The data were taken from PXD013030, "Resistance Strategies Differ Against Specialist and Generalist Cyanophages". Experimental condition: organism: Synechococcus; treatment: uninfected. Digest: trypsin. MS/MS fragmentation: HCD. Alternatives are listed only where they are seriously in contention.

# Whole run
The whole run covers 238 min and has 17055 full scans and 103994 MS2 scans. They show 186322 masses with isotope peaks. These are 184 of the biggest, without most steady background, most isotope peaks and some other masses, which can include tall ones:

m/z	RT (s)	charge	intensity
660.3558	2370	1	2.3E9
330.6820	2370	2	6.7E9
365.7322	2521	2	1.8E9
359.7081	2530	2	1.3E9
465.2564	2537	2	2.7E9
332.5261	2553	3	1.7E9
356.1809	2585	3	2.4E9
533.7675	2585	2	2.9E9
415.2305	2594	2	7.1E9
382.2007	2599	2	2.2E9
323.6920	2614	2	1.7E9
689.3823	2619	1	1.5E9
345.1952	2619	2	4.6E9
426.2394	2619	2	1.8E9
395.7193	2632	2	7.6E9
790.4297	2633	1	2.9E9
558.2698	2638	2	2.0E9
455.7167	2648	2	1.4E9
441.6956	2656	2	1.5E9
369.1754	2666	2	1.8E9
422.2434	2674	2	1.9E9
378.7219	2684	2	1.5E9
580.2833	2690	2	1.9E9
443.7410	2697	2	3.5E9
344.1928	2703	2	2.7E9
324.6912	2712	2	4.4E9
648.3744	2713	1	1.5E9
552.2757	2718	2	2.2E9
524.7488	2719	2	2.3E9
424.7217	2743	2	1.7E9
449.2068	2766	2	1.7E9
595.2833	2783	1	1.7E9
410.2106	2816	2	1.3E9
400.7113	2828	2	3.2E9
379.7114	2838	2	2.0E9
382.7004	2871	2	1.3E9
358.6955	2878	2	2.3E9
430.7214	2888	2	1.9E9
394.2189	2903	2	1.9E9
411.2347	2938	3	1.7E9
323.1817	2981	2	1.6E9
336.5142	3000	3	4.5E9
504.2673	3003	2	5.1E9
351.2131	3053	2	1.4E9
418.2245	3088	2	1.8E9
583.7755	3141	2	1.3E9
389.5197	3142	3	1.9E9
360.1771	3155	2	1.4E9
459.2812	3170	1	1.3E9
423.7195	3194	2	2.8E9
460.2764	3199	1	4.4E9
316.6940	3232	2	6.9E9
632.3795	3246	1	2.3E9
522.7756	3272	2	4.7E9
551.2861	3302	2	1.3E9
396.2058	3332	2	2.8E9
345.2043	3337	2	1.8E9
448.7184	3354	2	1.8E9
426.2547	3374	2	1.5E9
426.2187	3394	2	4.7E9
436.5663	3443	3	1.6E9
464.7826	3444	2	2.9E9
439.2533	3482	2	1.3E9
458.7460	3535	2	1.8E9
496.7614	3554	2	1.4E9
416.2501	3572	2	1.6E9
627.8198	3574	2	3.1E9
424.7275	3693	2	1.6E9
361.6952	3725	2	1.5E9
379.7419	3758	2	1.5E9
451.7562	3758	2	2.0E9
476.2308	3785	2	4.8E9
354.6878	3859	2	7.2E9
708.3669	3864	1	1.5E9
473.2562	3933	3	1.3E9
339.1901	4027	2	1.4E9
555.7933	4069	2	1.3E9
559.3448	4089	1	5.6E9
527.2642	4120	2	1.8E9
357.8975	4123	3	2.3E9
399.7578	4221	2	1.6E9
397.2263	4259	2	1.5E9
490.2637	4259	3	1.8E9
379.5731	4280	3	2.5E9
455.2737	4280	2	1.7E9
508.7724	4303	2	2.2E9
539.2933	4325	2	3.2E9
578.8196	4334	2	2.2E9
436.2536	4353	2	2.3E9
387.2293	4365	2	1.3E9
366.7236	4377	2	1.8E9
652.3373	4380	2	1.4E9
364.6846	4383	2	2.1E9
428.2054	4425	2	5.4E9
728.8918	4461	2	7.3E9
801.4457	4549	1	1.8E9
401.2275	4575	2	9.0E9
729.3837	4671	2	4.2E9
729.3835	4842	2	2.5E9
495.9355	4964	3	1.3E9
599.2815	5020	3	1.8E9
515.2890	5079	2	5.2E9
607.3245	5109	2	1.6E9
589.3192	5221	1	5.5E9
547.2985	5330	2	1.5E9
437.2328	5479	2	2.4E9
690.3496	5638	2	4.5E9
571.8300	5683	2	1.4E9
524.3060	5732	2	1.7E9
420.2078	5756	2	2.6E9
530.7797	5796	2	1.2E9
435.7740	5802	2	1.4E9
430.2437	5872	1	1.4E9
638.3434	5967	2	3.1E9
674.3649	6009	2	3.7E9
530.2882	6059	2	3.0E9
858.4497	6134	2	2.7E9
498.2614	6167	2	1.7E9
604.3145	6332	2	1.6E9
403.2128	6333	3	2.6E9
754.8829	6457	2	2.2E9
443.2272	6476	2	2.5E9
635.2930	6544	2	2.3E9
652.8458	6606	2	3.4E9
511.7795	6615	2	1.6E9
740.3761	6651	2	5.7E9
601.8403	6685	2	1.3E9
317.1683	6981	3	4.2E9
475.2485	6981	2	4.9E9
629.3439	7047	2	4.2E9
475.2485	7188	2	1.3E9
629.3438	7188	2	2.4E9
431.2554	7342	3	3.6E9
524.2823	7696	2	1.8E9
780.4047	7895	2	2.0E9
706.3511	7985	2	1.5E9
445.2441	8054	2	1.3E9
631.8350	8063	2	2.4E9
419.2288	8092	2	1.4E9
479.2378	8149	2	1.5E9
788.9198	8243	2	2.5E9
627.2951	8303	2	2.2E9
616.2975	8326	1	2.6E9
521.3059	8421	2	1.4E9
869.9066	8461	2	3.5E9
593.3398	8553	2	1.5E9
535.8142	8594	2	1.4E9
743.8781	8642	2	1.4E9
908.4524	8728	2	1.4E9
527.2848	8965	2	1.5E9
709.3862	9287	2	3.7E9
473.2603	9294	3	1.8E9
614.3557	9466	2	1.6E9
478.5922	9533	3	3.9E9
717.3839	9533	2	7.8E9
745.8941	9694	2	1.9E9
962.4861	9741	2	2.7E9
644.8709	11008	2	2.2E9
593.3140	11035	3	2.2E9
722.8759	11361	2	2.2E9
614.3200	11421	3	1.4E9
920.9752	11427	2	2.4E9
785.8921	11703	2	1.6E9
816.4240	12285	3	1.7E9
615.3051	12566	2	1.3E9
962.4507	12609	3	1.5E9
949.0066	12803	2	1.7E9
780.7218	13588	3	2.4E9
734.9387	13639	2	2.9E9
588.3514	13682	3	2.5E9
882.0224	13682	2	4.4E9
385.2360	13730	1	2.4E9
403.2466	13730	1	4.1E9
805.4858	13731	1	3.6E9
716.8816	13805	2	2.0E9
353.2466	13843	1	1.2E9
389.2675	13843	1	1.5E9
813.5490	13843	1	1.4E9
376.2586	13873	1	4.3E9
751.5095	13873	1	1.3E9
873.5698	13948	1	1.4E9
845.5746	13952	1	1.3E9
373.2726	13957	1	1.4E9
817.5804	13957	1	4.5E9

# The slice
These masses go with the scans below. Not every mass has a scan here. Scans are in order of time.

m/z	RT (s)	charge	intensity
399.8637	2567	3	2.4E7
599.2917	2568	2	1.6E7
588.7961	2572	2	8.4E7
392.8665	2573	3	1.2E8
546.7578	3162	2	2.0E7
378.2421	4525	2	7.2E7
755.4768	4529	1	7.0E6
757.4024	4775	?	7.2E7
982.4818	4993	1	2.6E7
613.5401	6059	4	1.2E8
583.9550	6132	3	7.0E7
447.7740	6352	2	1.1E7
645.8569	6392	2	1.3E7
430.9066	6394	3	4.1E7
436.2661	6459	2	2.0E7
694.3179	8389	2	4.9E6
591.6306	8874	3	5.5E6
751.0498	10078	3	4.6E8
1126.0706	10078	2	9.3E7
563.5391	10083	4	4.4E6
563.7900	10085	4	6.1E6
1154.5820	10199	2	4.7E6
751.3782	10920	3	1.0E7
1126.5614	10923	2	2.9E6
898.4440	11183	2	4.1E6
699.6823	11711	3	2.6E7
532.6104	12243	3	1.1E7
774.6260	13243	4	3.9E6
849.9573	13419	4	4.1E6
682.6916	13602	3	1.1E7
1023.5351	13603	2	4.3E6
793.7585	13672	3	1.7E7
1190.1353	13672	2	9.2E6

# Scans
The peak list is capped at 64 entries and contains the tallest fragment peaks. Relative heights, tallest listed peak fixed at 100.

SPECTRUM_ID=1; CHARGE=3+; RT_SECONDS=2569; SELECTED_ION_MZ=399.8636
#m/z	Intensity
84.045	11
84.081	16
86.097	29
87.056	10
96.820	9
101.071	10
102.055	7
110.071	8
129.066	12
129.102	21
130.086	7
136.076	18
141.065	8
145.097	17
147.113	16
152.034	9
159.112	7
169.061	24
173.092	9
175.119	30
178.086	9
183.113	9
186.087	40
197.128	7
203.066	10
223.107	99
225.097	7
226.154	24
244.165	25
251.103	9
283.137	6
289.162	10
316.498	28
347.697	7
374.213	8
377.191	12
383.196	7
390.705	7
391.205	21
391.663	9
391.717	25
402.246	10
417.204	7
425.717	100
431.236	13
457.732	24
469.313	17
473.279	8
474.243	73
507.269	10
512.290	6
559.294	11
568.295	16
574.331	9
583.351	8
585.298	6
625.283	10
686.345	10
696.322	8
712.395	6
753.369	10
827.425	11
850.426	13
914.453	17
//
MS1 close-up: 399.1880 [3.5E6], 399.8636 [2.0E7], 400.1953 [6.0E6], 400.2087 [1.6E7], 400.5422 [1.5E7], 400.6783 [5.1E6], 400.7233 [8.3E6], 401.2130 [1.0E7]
Potential peptides:
#1 SYPPGQHGQAR - 99%
Assigned peaks:
imm Q-NH3: 84.045
imm Q: 101.071
imm H: 110.071
imm Y: 136.076
y1: 175.119
a2: 223.107
b2: 251.103
int PGQ: 283.137
y9 3+: 316.498
y3: 374.213
y7 2+: 377.191
y8-NH3 2+: 417.204
y8 2+: 425.717
y4: 431.236
y9 2+: 474.243
y5: 568.295
y7: 753.369
y8: 850.426
Looks chimeric with: GQVSDENPKPK/3 at m/z 400.21, with y1 147.113, b2 186.087, y2 244.165, y4 469.313, y5 583.351, y6 712.395, y7 827.425, y8 914.453

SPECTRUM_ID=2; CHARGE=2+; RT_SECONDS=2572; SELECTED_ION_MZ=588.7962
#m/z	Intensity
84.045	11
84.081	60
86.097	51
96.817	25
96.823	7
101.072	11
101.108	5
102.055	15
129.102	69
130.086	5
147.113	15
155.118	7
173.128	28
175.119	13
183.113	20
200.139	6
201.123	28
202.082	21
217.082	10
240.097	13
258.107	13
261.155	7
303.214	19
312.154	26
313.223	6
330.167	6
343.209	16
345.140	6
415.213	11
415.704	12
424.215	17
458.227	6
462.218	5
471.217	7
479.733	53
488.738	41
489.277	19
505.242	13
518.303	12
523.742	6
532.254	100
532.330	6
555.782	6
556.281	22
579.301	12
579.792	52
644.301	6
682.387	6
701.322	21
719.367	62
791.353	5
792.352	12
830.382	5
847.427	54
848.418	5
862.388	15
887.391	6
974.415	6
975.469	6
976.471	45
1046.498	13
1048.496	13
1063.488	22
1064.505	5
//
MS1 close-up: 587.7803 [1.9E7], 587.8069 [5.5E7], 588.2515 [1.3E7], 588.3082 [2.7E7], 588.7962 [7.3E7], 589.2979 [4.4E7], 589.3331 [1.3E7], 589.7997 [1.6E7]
Potential peptides:
#1 LSEQETGERK - 99%
Assigned peaks:
imm E-H2O: 84.045
imm K-NH3: 84.081
imm L/I: 86.097
imm Q: 101.072
imm K: 101.108
imm E: 102.055
y1-H2O: 129.102
y1-NH3: 130.086
y1: 147.113
a2: 173.128
b2-H2O: 183.113
b2: 201.123
int SE: 217.082
int EQ-H2O: 240.097
int EQ: 258.107
y2: 303.214
b3-H2O: 312.154
b3: 330.167
int SEQ: 345.140
y7-H2O 2+: 415.213
y7-NH3 2+: 415.704
y7 2+: 424.215
b4: 458.227
y8-H2O 2+: 479.733
y8 2+: 488.738
y4: 489.277
y9-NH3 2+: 523.742
y9 2+: 532.254
p-H2O 2+: 579.792
y6: 719.367
y7: 847.427
y8: 976.471
Looks chimeric with: SNSGEGGEDPAR/2 at m/z 588.25, with y1 175.119, b2 202.082, y3 343.209, y6 644.301, y7 701.322, y9 887.391, y10 974.415

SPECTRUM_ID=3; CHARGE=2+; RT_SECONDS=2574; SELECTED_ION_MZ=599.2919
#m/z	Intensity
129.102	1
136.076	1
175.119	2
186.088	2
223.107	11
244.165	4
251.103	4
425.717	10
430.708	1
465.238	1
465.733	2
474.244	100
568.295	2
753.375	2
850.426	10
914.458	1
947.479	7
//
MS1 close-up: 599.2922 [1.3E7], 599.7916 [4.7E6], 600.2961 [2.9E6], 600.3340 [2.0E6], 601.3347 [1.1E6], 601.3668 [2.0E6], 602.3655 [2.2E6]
The same neutral mass as scan 1, at another charge and at about the same time. Shared peaks include scan 1's b2, y1, y5, y7, y8, y8 2+ and y9 2+.
Potential peptides:
#1 SYPPGQHGQAR - 99%
Assigned peaks:
imm Y: 136.076
y1: 175.119
int GQ: 186.088
a2: 223.107
b2: 251.103
y8 2+: 425.717
y9-NH3 2+: 465.733
y9 2+: 474.244
y5: 568.295
y7: 753.375
y8: 850.426
y9: 947.479

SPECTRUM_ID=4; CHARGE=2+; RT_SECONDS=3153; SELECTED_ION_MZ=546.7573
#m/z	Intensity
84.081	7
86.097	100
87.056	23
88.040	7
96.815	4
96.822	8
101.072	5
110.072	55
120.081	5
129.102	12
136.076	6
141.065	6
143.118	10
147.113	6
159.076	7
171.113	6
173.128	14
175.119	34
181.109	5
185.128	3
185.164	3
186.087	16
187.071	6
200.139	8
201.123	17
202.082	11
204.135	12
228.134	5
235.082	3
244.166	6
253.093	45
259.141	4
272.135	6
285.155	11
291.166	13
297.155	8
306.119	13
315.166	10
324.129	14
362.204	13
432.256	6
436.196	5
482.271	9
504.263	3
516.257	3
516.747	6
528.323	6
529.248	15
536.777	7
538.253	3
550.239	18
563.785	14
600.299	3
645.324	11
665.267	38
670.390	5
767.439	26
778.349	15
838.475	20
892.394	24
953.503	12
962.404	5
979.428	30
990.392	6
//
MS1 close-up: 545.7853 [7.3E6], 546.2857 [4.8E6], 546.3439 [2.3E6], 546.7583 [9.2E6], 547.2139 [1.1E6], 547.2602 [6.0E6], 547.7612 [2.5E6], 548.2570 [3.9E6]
Potential peptides:
#1 ISNLDNTC(+57.02)R - 99%
Assigned peaks:
imm L/I: 86.097
imm N: 87.056
imm D: 88.040
a2: 173.128
y1: 175.119
int NL-CO: 200.139
b2: 201.123
int SN: 202.082
int NL: 228.134
b3-H2O: 297.155
b3: 315.166
y5-H2O 2+: 324.129
y3: 436.196
y4: 550.239
y5: 665.267
y6: 778.349
y7: 892.394
y8-NH3: 962.404
y8: 979.428

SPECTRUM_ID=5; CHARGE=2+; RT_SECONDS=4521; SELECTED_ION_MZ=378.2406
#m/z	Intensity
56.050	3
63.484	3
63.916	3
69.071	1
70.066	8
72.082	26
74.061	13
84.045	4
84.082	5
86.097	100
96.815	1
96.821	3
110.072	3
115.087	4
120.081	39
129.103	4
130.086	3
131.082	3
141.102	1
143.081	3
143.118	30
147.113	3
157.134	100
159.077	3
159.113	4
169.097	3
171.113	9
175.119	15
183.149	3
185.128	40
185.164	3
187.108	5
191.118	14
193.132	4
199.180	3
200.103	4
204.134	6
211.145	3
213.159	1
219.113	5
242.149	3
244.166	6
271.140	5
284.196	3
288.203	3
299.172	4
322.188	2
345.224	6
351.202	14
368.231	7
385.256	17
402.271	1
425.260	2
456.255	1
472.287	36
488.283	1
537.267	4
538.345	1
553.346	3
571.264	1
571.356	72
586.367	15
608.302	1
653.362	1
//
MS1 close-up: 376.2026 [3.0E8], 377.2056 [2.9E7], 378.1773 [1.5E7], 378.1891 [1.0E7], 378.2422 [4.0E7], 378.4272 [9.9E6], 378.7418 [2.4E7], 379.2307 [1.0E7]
Potential peptides:
#1 AIVSPIR - 98%
Assigned peaks:
imm P: 70.066
imm V: 72.082
imm L/I: 86.097
a2: 157.134
int VS-CO: 159.113
int VS-H2O: 169.097
y1: 175.119
int PI-CO: 183.149
b2: 185.128
int IV-CO: 185.164
int VS: 187.108
int PI: 211.145
int IV: 213.159
b3: 284.196
y2: 288.203
y3-NH3: 368.231
y3: 385.256
y4: 472.287
y5-H2O: 553.346
y5: 571.356

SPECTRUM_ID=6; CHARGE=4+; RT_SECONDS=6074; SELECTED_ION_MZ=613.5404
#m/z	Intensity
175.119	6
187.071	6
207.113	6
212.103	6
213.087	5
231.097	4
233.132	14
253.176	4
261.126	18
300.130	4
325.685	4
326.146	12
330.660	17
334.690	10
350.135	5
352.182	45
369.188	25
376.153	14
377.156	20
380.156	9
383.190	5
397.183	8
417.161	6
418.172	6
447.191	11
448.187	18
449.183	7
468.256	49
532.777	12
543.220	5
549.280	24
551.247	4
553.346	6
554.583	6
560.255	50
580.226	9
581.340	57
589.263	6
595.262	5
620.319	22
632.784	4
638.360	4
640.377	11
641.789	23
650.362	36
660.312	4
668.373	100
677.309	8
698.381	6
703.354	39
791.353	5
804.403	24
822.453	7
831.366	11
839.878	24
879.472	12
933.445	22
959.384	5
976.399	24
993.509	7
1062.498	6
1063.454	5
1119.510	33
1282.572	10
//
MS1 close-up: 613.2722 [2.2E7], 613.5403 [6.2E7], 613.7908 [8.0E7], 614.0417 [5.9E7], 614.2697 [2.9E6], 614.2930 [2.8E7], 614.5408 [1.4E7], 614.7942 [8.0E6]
Potential peptides: none found

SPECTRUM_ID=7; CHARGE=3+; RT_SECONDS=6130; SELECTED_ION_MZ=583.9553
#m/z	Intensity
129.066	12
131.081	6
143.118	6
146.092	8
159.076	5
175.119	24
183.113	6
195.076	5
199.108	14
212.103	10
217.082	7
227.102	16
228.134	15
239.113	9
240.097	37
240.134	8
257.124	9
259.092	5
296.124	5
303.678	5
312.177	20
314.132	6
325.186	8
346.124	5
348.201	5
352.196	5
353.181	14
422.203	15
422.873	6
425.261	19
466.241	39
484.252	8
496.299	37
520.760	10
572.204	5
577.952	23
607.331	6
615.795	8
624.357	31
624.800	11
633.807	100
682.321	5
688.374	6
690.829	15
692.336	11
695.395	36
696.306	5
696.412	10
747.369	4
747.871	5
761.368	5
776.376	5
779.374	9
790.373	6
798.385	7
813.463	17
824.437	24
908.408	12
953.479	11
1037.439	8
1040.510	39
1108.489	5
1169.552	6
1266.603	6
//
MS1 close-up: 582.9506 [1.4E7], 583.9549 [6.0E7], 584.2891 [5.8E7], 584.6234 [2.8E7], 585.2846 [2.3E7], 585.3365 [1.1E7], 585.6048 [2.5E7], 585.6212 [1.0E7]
Potential peptides:
#1 QQLNPESEEAQALHR - 99%
Assigned peaks:
y1: 175.119
int PE-CO: 199.108
int NP: 212.103
int ES: 217.082
int PE: 227.102
int LN: 228.134
b2-H2O: 239.113
b2-NH3: 240.097
b2: 257.124
int EE: 259.092
int PES-H2O: 296.124
y2: 312.177
int PES: 314.132
int LNP: 325.186
int ESE: 346.124
y6 2+: 348.201
b3-H2O: 352.196
b3-NH3: 353.181
y3: 425.261
b4-H2O: 466.241
b4: 484.252
y4: 496.299
y9 2+: 520.760
p-H2O 3+: 577.952
y5-NH3: 607.331
y5: 624.357
y11-H2O 2+: 624.800
y11 2+: 633.807
y12-NH3 2+: 682.321
y12 2+: 690.829
b6-H2O: 692.336
y6: 695.395
y13 2+: 747.369
y13 2+ M+1: 747.871
b7-H2O: 779.374
y7: 824.437
b8-H2O: 908.408
y8: 953.479
y9: 1040.510
b10-H2O: 1108.489
y10: 1169.552
y11: 1266.603

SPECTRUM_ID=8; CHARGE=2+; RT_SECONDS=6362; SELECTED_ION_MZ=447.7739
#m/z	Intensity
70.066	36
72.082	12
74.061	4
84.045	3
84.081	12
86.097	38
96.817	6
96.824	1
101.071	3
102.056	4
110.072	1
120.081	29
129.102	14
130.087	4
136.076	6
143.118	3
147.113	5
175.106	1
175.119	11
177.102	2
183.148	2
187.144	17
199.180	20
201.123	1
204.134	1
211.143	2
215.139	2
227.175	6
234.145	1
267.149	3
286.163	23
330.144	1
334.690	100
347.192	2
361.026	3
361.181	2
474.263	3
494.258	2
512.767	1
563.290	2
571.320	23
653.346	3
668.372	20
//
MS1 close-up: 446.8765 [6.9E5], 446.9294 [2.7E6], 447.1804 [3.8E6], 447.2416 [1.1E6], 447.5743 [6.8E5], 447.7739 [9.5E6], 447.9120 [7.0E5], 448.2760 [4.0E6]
Potential peptides:
#1 LLPPLADR - 75%
#2 other - 25%
Assigned peaks:
imm P: 70.066
imm L/I: 86.097
y1: 175.119
int LP-CO: 183.148
a2: 199.180
int LP: 211.143
b2: 227.175
y5 2+: 286.163
y6 2+: 334.690
y3: 361.181
y4: 474.263
int PPLAD: 494.258
y5: 571.320
y6: 668.372

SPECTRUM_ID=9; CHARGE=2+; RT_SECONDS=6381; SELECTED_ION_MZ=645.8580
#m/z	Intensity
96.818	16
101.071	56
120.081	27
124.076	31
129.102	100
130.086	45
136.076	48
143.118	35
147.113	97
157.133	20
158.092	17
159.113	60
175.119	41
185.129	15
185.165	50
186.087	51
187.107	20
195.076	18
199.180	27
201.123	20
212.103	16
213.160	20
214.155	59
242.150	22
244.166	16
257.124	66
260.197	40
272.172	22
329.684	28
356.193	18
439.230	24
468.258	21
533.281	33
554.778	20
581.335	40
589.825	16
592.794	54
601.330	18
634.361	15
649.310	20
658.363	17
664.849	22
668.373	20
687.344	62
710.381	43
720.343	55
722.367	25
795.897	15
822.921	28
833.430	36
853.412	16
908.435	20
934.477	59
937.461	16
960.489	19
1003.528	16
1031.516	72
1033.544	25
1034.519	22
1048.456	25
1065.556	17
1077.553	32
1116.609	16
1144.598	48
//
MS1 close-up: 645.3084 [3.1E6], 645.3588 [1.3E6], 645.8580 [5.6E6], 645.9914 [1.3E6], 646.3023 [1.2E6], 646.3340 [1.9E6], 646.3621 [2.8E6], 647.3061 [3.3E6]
Potential peptides:
#1 LLRPDDYSALK - 99%
Assigned peaks:
y1-H2O: 129.102
y1-NH3: 130.086
imm Y: 136.076
y1: 147.113
a2: 199.180
y2: 260.197
y5: 581.335
b6: 710.381
y8: 908.435
b9: 1031.516
a10: 1116.609
b10: 1144.598

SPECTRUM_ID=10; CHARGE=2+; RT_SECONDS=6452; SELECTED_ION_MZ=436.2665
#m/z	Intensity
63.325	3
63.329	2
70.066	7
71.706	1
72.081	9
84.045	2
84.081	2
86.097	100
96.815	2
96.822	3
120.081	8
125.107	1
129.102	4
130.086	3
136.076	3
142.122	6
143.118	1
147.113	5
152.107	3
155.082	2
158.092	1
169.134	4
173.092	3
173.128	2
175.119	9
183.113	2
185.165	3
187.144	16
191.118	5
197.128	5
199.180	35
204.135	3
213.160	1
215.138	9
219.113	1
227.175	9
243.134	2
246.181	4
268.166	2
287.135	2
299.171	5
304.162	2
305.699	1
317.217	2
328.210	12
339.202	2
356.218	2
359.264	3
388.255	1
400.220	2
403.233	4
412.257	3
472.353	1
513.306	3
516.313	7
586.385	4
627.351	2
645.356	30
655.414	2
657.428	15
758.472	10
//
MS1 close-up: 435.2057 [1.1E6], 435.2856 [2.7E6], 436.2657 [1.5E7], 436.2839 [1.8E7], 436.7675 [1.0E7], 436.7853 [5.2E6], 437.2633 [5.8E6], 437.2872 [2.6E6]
Potential peptides:
#1 LIELVER - 98%
Assigned peaks:
imm V: 72.081
imm E-H2O: 84.045
imm L/I: 86.097
y1-NH3: 158.092
y1: 175.119
int LV-CO: 185.165
a2: 199.180
int LV: 213.160
b2: 227.175
int IE: 243.134
y2-NH3: 287.135
y2: 304.162
b3: 356.218
y3: 403.233
y4: 516.313
y5-H2O: 627.351
y5: 645.356
Looks chimeric with: LTANLLVK/2 at m/z 436.28, with y1 147.113, b2 215.138, y2 246.181, y3 359.264, b4 400.220, b5 513.306, y6 657.428, y7 758.472

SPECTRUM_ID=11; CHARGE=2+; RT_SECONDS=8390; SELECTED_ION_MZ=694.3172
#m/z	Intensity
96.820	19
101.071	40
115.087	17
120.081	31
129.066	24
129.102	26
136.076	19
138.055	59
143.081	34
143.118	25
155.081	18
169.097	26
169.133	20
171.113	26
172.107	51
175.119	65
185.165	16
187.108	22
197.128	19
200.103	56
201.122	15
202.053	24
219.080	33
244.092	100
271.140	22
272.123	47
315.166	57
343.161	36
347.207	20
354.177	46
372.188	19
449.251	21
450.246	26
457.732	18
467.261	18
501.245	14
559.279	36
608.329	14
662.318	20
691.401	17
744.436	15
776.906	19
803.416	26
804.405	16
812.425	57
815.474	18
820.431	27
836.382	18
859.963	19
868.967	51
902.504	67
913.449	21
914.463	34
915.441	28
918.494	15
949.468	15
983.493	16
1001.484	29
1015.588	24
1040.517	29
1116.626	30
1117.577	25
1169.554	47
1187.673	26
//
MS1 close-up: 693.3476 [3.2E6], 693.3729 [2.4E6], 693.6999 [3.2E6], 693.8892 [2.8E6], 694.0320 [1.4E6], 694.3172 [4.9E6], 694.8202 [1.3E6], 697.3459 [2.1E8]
Potential peptides:
#1 AM(+15.99)EGYEQLFQR - 99%
Assigned peaks:
imm Q: 101.071
imm F: 120.081
imm Y: 136.076
b2-CH4SO: 155.081
y1: 175.119
b2: 219.080
y3: 450.246
p-CH4SO 2+: 662.318
y6: 820.431
y7: 983.493
y8: 1040.517
y9: 1169.554

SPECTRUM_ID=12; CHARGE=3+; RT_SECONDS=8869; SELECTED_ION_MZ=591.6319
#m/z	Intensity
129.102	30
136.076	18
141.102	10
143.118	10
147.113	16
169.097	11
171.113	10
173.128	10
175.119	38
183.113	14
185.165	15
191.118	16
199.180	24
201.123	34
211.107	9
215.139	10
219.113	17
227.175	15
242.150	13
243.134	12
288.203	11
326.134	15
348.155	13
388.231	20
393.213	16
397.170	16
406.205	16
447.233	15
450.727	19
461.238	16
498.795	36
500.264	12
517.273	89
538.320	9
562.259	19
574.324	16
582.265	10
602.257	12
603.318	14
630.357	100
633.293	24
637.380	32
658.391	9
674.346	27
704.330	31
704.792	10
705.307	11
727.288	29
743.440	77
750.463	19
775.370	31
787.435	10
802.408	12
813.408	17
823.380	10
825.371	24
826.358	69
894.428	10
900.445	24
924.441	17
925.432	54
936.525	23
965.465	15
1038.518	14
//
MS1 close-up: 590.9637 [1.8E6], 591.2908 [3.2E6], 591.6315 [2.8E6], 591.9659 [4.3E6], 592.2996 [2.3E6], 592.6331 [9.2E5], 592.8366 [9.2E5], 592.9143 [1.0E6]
Potential peptides:
#1 LVC(+57.02)NDPASIQAELADR selected as M+1 - 60%
#2 other - 40%
Assigned peaks:
y1: 175.119
a2: 185.165
b5: 602.257
y5: 603.318
y6: 674.346
y7: 802.408

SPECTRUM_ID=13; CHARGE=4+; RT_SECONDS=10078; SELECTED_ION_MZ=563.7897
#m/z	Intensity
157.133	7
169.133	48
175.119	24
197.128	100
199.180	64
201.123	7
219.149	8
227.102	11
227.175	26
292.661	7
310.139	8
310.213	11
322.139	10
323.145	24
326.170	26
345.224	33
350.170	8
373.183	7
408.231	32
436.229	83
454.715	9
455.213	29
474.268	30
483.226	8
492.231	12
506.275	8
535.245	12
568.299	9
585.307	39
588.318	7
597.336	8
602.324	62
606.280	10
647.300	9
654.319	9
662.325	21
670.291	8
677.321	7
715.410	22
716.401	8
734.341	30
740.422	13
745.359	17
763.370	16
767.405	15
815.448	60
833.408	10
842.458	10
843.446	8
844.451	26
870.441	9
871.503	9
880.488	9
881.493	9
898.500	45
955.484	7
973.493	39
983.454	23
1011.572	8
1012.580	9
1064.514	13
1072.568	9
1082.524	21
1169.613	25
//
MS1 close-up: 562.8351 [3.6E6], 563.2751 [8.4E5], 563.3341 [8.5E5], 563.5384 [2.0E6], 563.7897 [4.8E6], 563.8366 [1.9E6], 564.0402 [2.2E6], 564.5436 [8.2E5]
Potential peptides:
#1 HGGAIPETYGVPVEEIQEGIR selected as M+1 - 99%
Assigned peaks:
int VP-CO: 169.133
y1: 175.119
int VP: 197.128
int PE: 227.102
y5-H2O 2+: 292.661
int TYG: 322.139
b4: 323.145
int PVE: 326.170
y3: 345.224
b8-H2O 2+: 373.183
b5: 436.229
b9-H2O 2+: 454.715
int PVEE: 455.213
y4: 474.268
b10-H2O 2+: 483.226
b10 2+: 492.231
int PVEEI: 568.299
y10 2+: 585.307
y5: 602.324
int PETYGV: 647.300
b7: 662.325
y6: 715.410
b8-H2O: 745.359
b8: 763.370
y7: 844.451
y8-H2O: 955.484
y8: 973.493
b10: 983.454
b11-H2O: 1064.514
y9: 1072.568
b11: 1082.524
y10: 1169.613

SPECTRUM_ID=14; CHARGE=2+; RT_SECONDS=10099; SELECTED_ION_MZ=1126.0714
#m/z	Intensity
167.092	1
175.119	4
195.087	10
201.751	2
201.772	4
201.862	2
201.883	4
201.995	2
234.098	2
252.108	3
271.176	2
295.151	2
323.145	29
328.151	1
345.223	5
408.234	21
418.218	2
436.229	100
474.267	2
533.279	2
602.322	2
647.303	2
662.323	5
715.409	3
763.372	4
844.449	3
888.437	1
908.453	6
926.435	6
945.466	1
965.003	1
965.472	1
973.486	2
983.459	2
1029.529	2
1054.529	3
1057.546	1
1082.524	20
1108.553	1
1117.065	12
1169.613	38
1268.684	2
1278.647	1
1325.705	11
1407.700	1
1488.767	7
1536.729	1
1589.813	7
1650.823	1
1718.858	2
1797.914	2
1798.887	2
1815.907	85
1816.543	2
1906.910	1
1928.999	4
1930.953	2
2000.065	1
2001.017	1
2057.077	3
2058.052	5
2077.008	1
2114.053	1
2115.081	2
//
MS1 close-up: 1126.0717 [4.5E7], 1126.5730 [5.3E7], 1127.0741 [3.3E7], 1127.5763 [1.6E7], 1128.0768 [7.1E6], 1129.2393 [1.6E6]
Potential peptides:
#1 HGGAIPETYGVPVEEIQEGIR - 99%
Assigned peaks:
a2: 167.092
y1: 175.119
b2: 195.087
b3-H2O: 234.098
b3: 252.108
y2-NH3: 271.176
a4: 295.151
b4: 323.145
int PET: 328.151
y3: 345.223
a5: 408.234
b5-H2O: 418.218
b5: 436.229
y4: 474.267
b6: 533.279
y5: 602.322
int PETYGV: 647.303
b7: 662.323
y6: 715.409
b8: 763.372
y7: 844.449
y16 2+: 908.453
b9: 926.435
y17 2+: 965.003
y8: 973.486
b10: 983.459
a11: 1054.529
y20 2+: 1057.546
b11: 1082.524
p-H2O 2+: 1117.065
y10: 1169.613
y11: 1268.684
b13: 1278.647
y12: 1325.705
b14: 1407.700
y13: 1488.767
b15: 1536.729
y14: 1589.813
y15: 1718.858
y16-H2O: 1797.914
y16-NH3: 1798.887
y16: 1815.907
b18: 1906.910
y17: 1928.999
b20: 2077.008
y20: 2114.053

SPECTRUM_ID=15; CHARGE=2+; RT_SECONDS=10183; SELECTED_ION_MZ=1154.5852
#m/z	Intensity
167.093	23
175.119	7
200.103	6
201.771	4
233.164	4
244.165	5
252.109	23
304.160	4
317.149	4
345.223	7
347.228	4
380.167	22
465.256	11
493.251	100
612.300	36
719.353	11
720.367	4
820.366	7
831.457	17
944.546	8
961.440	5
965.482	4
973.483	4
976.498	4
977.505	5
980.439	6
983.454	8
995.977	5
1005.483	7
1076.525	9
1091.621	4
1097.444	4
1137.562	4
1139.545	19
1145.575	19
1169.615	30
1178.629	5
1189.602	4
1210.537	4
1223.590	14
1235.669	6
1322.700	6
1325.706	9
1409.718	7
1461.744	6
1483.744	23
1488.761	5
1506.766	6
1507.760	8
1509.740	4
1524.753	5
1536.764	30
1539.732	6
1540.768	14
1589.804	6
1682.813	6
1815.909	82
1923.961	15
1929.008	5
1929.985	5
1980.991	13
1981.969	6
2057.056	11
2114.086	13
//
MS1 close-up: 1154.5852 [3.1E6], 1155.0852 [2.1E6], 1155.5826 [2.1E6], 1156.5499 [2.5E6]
Potential peptides:
#1 H(+57.02)GGAIPETYGVPVEEIQEGIR - 40%
#2 (+57.02)-HGGAIPETYGVPVEEIQEGIR - 35%
#3 other - 25%
The fragments leave the site open.
Assigned peaks (top candidate):
a1: 167.093
y1: 175.119
b2: 252.109
y3: 345.223
b4: 380.167
a5: 465.256
b5: 493.251
b7: 719.353
y8: 973.483
b9: 983.454
b11: 1139.545
p-H2O 2+: 1145.575
y10: 1169.615
y12: 1325.706
y13: 1488.761
y14: 1589.804
y16: 1815.909
y17: 1929.008
y19: 2057.056
y20: 2114.086

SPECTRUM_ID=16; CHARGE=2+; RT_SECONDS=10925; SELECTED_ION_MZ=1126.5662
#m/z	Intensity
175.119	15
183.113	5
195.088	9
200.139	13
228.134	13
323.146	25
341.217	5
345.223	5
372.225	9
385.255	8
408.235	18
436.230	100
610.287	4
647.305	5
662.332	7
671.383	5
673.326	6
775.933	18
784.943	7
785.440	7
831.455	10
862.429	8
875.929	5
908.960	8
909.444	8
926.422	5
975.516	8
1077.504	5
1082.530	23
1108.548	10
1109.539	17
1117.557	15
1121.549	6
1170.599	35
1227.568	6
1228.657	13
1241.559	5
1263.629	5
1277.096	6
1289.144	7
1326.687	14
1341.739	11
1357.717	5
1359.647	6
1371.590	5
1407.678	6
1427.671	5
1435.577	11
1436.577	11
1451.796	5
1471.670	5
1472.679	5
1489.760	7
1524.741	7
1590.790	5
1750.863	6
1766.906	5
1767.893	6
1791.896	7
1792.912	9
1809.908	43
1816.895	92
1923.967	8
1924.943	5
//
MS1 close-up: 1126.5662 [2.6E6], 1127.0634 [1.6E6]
Relative to scan 14, the neutral mass is about 0.99 Da heavier. Recurring here: that scan's b2, b4, b5, b7, b11, b14, y1 and y3. Moved by the same mass: scan 14's y10 to 1170.599, y12 to 1326.687, y13 to 1489.760, y14 to 1590.790, y16 to 1816.895.
Potential peptides:
#1 HGGAIPETYGVPVEEIQ(+0.98)EGIR - 90%
Assigned peaks:
y1: 175.119
b2: 195.088
b4: 323.146
y3: 345.223
a5: 408.235
b5: 436.230
int PETYGV: 647.305
b7: 662.332
y16 2+: 908.960
b11: 1082.530
p-H2O 2+: 1117.557
y10: 1170.599
y12: 1326.687
b14: 1407.678
y13: 1489.760
y14: 1590.790
y16: 1816.895

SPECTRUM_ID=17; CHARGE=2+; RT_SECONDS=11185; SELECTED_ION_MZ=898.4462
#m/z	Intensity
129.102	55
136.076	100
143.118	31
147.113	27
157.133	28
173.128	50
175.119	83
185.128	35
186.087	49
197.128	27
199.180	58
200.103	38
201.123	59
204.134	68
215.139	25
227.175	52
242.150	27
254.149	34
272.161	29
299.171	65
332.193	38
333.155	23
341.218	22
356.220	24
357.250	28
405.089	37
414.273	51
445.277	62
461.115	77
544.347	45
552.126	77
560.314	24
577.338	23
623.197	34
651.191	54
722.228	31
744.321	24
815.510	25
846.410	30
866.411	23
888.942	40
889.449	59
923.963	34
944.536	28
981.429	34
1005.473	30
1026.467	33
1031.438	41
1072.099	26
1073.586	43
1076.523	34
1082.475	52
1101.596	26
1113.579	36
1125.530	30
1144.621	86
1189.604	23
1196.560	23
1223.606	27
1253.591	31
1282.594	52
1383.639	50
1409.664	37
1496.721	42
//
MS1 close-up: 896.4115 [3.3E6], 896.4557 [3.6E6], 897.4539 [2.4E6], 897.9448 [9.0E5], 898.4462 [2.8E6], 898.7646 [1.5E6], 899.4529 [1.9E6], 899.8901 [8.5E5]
Potential peptides:
#1 QAVLTSLTSAFEGEGER selected as M+1 - 90%
Assigned peaks:
y1: 175.119
b2: 200.103
b3: 299.171
p-H2O 2+: 888.942
p-H2O 2+ M+1: 889.449
y9: 981.429
y10: 1082.475
b11-H2O: 1101.596
y12: 1282.594
y13: 1383.639
y14: 1496.721

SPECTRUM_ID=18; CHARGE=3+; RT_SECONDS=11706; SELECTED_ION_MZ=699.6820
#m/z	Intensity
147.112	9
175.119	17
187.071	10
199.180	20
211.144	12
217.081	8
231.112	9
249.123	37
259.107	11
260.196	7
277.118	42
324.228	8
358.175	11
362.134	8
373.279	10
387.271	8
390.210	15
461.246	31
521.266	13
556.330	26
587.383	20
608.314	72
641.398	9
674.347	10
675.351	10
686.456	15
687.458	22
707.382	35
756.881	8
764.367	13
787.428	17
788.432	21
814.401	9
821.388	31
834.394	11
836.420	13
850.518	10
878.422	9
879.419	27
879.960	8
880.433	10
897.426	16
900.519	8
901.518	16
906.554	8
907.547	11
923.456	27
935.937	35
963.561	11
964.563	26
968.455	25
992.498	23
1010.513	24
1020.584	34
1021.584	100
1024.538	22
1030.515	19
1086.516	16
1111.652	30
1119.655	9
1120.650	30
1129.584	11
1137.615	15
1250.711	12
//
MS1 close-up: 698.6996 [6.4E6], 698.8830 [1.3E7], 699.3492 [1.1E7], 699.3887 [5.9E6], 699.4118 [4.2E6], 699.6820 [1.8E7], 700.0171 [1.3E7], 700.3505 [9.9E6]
Potential peptides: no peptide assigned

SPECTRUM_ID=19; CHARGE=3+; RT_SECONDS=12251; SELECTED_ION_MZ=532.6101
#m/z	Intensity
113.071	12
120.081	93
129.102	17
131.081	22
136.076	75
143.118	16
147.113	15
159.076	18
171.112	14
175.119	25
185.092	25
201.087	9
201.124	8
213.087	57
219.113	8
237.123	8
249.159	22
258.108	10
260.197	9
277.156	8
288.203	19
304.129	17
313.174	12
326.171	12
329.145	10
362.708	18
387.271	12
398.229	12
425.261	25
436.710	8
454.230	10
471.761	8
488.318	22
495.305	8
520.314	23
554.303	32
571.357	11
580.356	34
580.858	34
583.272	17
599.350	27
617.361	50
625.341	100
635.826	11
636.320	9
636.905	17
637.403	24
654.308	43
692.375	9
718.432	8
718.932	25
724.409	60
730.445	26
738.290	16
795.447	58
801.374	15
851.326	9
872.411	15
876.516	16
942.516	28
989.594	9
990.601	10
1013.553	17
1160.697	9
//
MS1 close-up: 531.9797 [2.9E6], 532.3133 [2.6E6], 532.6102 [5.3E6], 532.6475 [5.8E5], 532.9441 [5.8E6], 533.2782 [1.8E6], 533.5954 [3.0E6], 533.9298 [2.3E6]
Potential peptides:
#1 PDLGAEAFAVAEHLR - 99%
Assigned peaks:
imm F: 120.081
int LG-CO: 143.118
int LG: 171.112
y1: 175.119
a2: 185.092
int AE: 201.087
b2: 213.087
int AF: 219.113
int GAE: 258.108
y2: 288.203
y5 2+: 313.174
b3: 326.171
int GAEA: 329.145
y6 2+: 362.708
y7 2+: 398.229
y3: 425.261
b5: 454.230
y8 2+: 471.761
y4: 554.303
b6: 583.272
y5: 625.341
y12 2+: 635.826
b7: 654.308
y13 2+: 692.375
y6: 724.409
y7: 795.447
b8: 801.374
b9: 872.411
y8: 942.516
y9: 1013.553

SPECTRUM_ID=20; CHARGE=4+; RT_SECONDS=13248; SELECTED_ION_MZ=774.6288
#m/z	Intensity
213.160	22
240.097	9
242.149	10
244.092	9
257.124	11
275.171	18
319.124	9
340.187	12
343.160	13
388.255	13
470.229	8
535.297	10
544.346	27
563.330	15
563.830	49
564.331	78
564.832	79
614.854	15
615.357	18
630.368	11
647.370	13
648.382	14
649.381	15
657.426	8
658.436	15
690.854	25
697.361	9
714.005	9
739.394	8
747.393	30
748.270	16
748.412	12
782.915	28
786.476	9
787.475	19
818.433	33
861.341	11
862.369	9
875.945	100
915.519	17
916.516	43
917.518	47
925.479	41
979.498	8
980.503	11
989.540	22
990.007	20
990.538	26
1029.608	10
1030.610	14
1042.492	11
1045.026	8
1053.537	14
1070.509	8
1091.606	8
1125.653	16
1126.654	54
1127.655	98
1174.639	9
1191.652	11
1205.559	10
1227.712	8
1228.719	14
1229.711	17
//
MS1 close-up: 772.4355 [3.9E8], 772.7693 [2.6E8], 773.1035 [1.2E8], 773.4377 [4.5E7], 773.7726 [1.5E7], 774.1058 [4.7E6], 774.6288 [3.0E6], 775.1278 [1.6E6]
Potential peptides:
#1 SGSSDDAQLQQQVDAALSSQFRPEFLNR selected as M+1 - 90%
Assigned peaks:
b4: 319.124
int QVD: 343.160
y11 2+: 690.854
y12 2+: 747.393
b8: 748.270
y13 2+: 782.915
y14 2+: 818.433
y15 2+: 875.945
y16 2+: 925.479
y17-H2O 2+: 980.503
y18-NH3 2+: 1045.026
y18 2+: 1053.537

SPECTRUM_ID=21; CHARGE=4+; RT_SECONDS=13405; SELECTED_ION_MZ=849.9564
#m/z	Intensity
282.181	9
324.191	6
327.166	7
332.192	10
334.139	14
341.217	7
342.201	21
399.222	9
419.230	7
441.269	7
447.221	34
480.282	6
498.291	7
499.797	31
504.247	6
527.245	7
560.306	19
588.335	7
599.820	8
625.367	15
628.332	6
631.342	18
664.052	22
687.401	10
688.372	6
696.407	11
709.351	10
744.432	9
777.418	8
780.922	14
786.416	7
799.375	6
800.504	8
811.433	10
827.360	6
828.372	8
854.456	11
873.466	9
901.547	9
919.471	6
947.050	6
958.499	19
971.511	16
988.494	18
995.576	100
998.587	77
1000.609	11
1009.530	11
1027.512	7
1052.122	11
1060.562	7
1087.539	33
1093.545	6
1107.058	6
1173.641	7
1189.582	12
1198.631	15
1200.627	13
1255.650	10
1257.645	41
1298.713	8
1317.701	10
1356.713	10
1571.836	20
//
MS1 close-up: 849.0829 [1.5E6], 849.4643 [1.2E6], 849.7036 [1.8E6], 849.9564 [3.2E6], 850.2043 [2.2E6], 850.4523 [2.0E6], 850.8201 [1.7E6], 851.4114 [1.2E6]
Potential peptides:
#1 VTVTGEVERPGVFSLPTQAEGGWPTLVDVVQK selected as M+1 - 85%
#2 other - 15%
Assigned peaks:
b3-H2O: 282.181
int PTQ: 327.166
int SLPT: 399.222
y9 2+: 499.797
int PTQAE: 527.245
y5: 588.335
y6: 687.401
b15-H2O 2+: 777.418
b15 2+: 786.416
y8: 901.547
b9: 971.511
y9: 998.587
y12: 1298.713
b15: 1571.836

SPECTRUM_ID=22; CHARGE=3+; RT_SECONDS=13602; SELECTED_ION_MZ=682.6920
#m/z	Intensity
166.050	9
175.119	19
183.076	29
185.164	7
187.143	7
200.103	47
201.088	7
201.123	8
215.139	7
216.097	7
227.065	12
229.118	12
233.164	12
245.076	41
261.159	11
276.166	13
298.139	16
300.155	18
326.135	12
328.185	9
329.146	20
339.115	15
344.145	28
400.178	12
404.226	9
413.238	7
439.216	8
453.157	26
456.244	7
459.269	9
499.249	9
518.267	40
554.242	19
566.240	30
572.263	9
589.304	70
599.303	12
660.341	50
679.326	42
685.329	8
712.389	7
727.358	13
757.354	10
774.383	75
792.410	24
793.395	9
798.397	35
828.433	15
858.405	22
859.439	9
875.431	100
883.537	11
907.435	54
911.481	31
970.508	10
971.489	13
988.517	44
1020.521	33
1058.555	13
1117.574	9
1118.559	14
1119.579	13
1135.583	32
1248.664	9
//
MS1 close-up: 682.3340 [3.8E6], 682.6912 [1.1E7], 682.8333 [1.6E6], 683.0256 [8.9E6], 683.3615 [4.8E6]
Potential peptides:
#1 AQEAVDLALFLTNAANQTR - 99%
Assigned peaks:
y1: 175.119
b2-NH3: 183.076
int LT-CO: 187.143
b2: 200.103
int EA: 201.088
int DL-CO: 201.123
int LT: 215.139
int TN: 216.097
int DL: 229.118
int LF-CO: 233.164
int LF: 261.159
y2: 276.166
int EAV: 300.155
int VDL: 328.185
b3: 329.146
b4: 400.178
y3: 404.226
int DLAL: 413.238
b5: 499.249
y4: 518.267
y5: 589.304
y6: 660.341
b7: 727.358
y7-NH3: 757.354
y7: 774.383
b8: 798.397
y8-NH3: 858.405
y8: 875.431
b9: 911.481
y9-H2O: 970.508
y9-NH3: 971.489
y9: 988.517
b10: 1058.555
y10-H2O: 1117.574
y10-NH3: 1118.559
y10: 1135.583
y11: 1248.664

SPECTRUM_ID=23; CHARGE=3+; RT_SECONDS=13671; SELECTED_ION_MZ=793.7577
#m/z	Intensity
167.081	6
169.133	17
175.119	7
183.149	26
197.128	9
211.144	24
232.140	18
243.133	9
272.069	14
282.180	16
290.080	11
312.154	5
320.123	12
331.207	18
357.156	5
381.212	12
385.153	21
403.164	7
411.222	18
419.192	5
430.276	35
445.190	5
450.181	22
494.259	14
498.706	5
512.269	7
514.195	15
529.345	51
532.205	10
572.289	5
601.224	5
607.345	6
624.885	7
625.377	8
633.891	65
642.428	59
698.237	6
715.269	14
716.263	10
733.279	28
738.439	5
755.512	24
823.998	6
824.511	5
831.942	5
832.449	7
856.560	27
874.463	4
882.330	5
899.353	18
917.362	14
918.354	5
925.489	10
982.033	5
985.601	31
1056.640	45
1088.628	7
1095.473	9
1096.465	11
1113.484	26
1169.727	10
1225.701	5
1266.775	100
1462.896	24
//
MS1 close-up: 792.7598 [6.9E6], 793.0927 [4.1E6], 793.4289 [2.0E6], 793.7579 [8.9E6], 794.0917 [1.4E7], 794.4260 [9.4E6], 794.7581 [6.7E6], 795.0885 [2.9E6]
Potential peptides:
#1 EC(+57.02)LESNPSPVPLAETLLVVVGR - 99%
Assigned peaks:
int PV-CO: 169.133
y1: 175.119
int PL-CO: 183.149
int PV: 197.128
int PL: 211.144
y2: 232.140
int LE: 243.133
b2-H2O: 272.069
int PLA: 282.180
b2: 290.080
y3: 331.207
int PSPV: 381.212
b3-H2O: 385.153
b3: 403.164
int PLAE: 411.222
y4: 430.276
int PLAET: 512.269
b4-H2O: 514.195
y5: 529.345
b4: 532.205
b5-H2O: 601.224
int PVPLAE: 607.345
y12-H2O 2+: 624.885
y12-NH3 2+: 625.377
y12 2+: 633.891
y6: 642.428
b6-H2O: 715.269
b6: 733.279
y7: 755.512
y16 2+: 823.998
y8: 856.560
b8-H2O: 899.353
b8: 917.362
y9: 985.601
y10: 1056.640
b10-H2O: 1095.473
b10-NH3: 1096.465
b10: 1113.484
y11: 1169.727
y12: 1266.775
y14: 1462.896

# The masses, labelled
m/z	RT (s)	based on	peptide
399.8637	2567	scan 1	SYPPGQHGQAR
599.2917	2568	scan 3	SYPPGQHGQAR
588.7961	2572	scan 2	LSEQETGERK
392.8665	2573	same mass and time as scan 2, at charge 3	LSEQETGERK
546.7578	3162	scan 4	ISNLDNTC(+57.02)R
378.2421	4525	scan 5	AIVSPIR
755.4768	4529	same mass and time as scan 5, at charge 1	AIVSPIR
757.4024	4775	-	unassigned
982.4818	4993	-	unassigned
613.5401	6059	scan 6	unassigned
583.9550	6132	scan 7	QQLNPESEEAQALHR
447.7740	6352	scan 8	LLPPLADR (uncertain)
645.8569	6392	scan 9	LLRPDDYSALK
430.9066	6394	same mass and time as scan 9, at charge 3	LLRPDDYSALK
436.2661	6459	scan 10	LIELVER
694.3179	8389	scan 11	AM(+15.99)EGYEQLFQR
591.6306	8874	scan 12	LVC(+57.02)NDPASIQAELADR selected as M+1 (uncertain)
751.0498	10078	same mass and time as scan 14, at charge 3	HGGAIPETYGVPVEEIQEGIR
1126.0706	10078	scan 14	HGGAIPETYGVPVEEIQEGIR
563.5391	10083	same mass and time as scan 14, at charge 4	HGGAIPETYGVPVEEIQEGIR
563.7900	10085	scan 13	HGGAIPETYGVPVEEIQEGIR selected as M+1
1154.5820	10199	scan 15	H(+57.02)GGAIPETYGVPVEEIQEGIR (only a guess)
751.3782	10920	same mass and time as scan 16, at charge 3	HGGAIPETYGVPVEEIQ(+0.98)EGIR
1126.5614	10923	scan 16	HGGAIPETYGVPVEEIQ(+0.98)EGIR
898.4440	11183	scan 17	QAVLTSLTSAFEGEGER selected as M+1
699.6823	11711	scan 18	unassigned
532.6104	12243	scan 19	PDLGAEAFAVAEHLR
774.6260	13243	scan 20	SGSSDDAQLQQQVDAALSSQFRPEFLNR selected as M+1
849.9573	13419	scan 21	VTVTGEVERPGVFSLPTQAEGGWPTLVDVVQK selected as M+1
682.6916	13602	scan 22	AQEAVDLALFLTNAANQTR
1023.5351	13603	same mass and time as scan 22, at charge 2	AQEAVDLALFLTNAANQTR
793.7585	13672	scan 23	EC(+57.02)LESNPSPVPLAETLLVVVGR
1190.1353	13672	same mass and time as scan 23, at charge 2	EC(+57.02)LESNPSPVPLAETLLVVVGR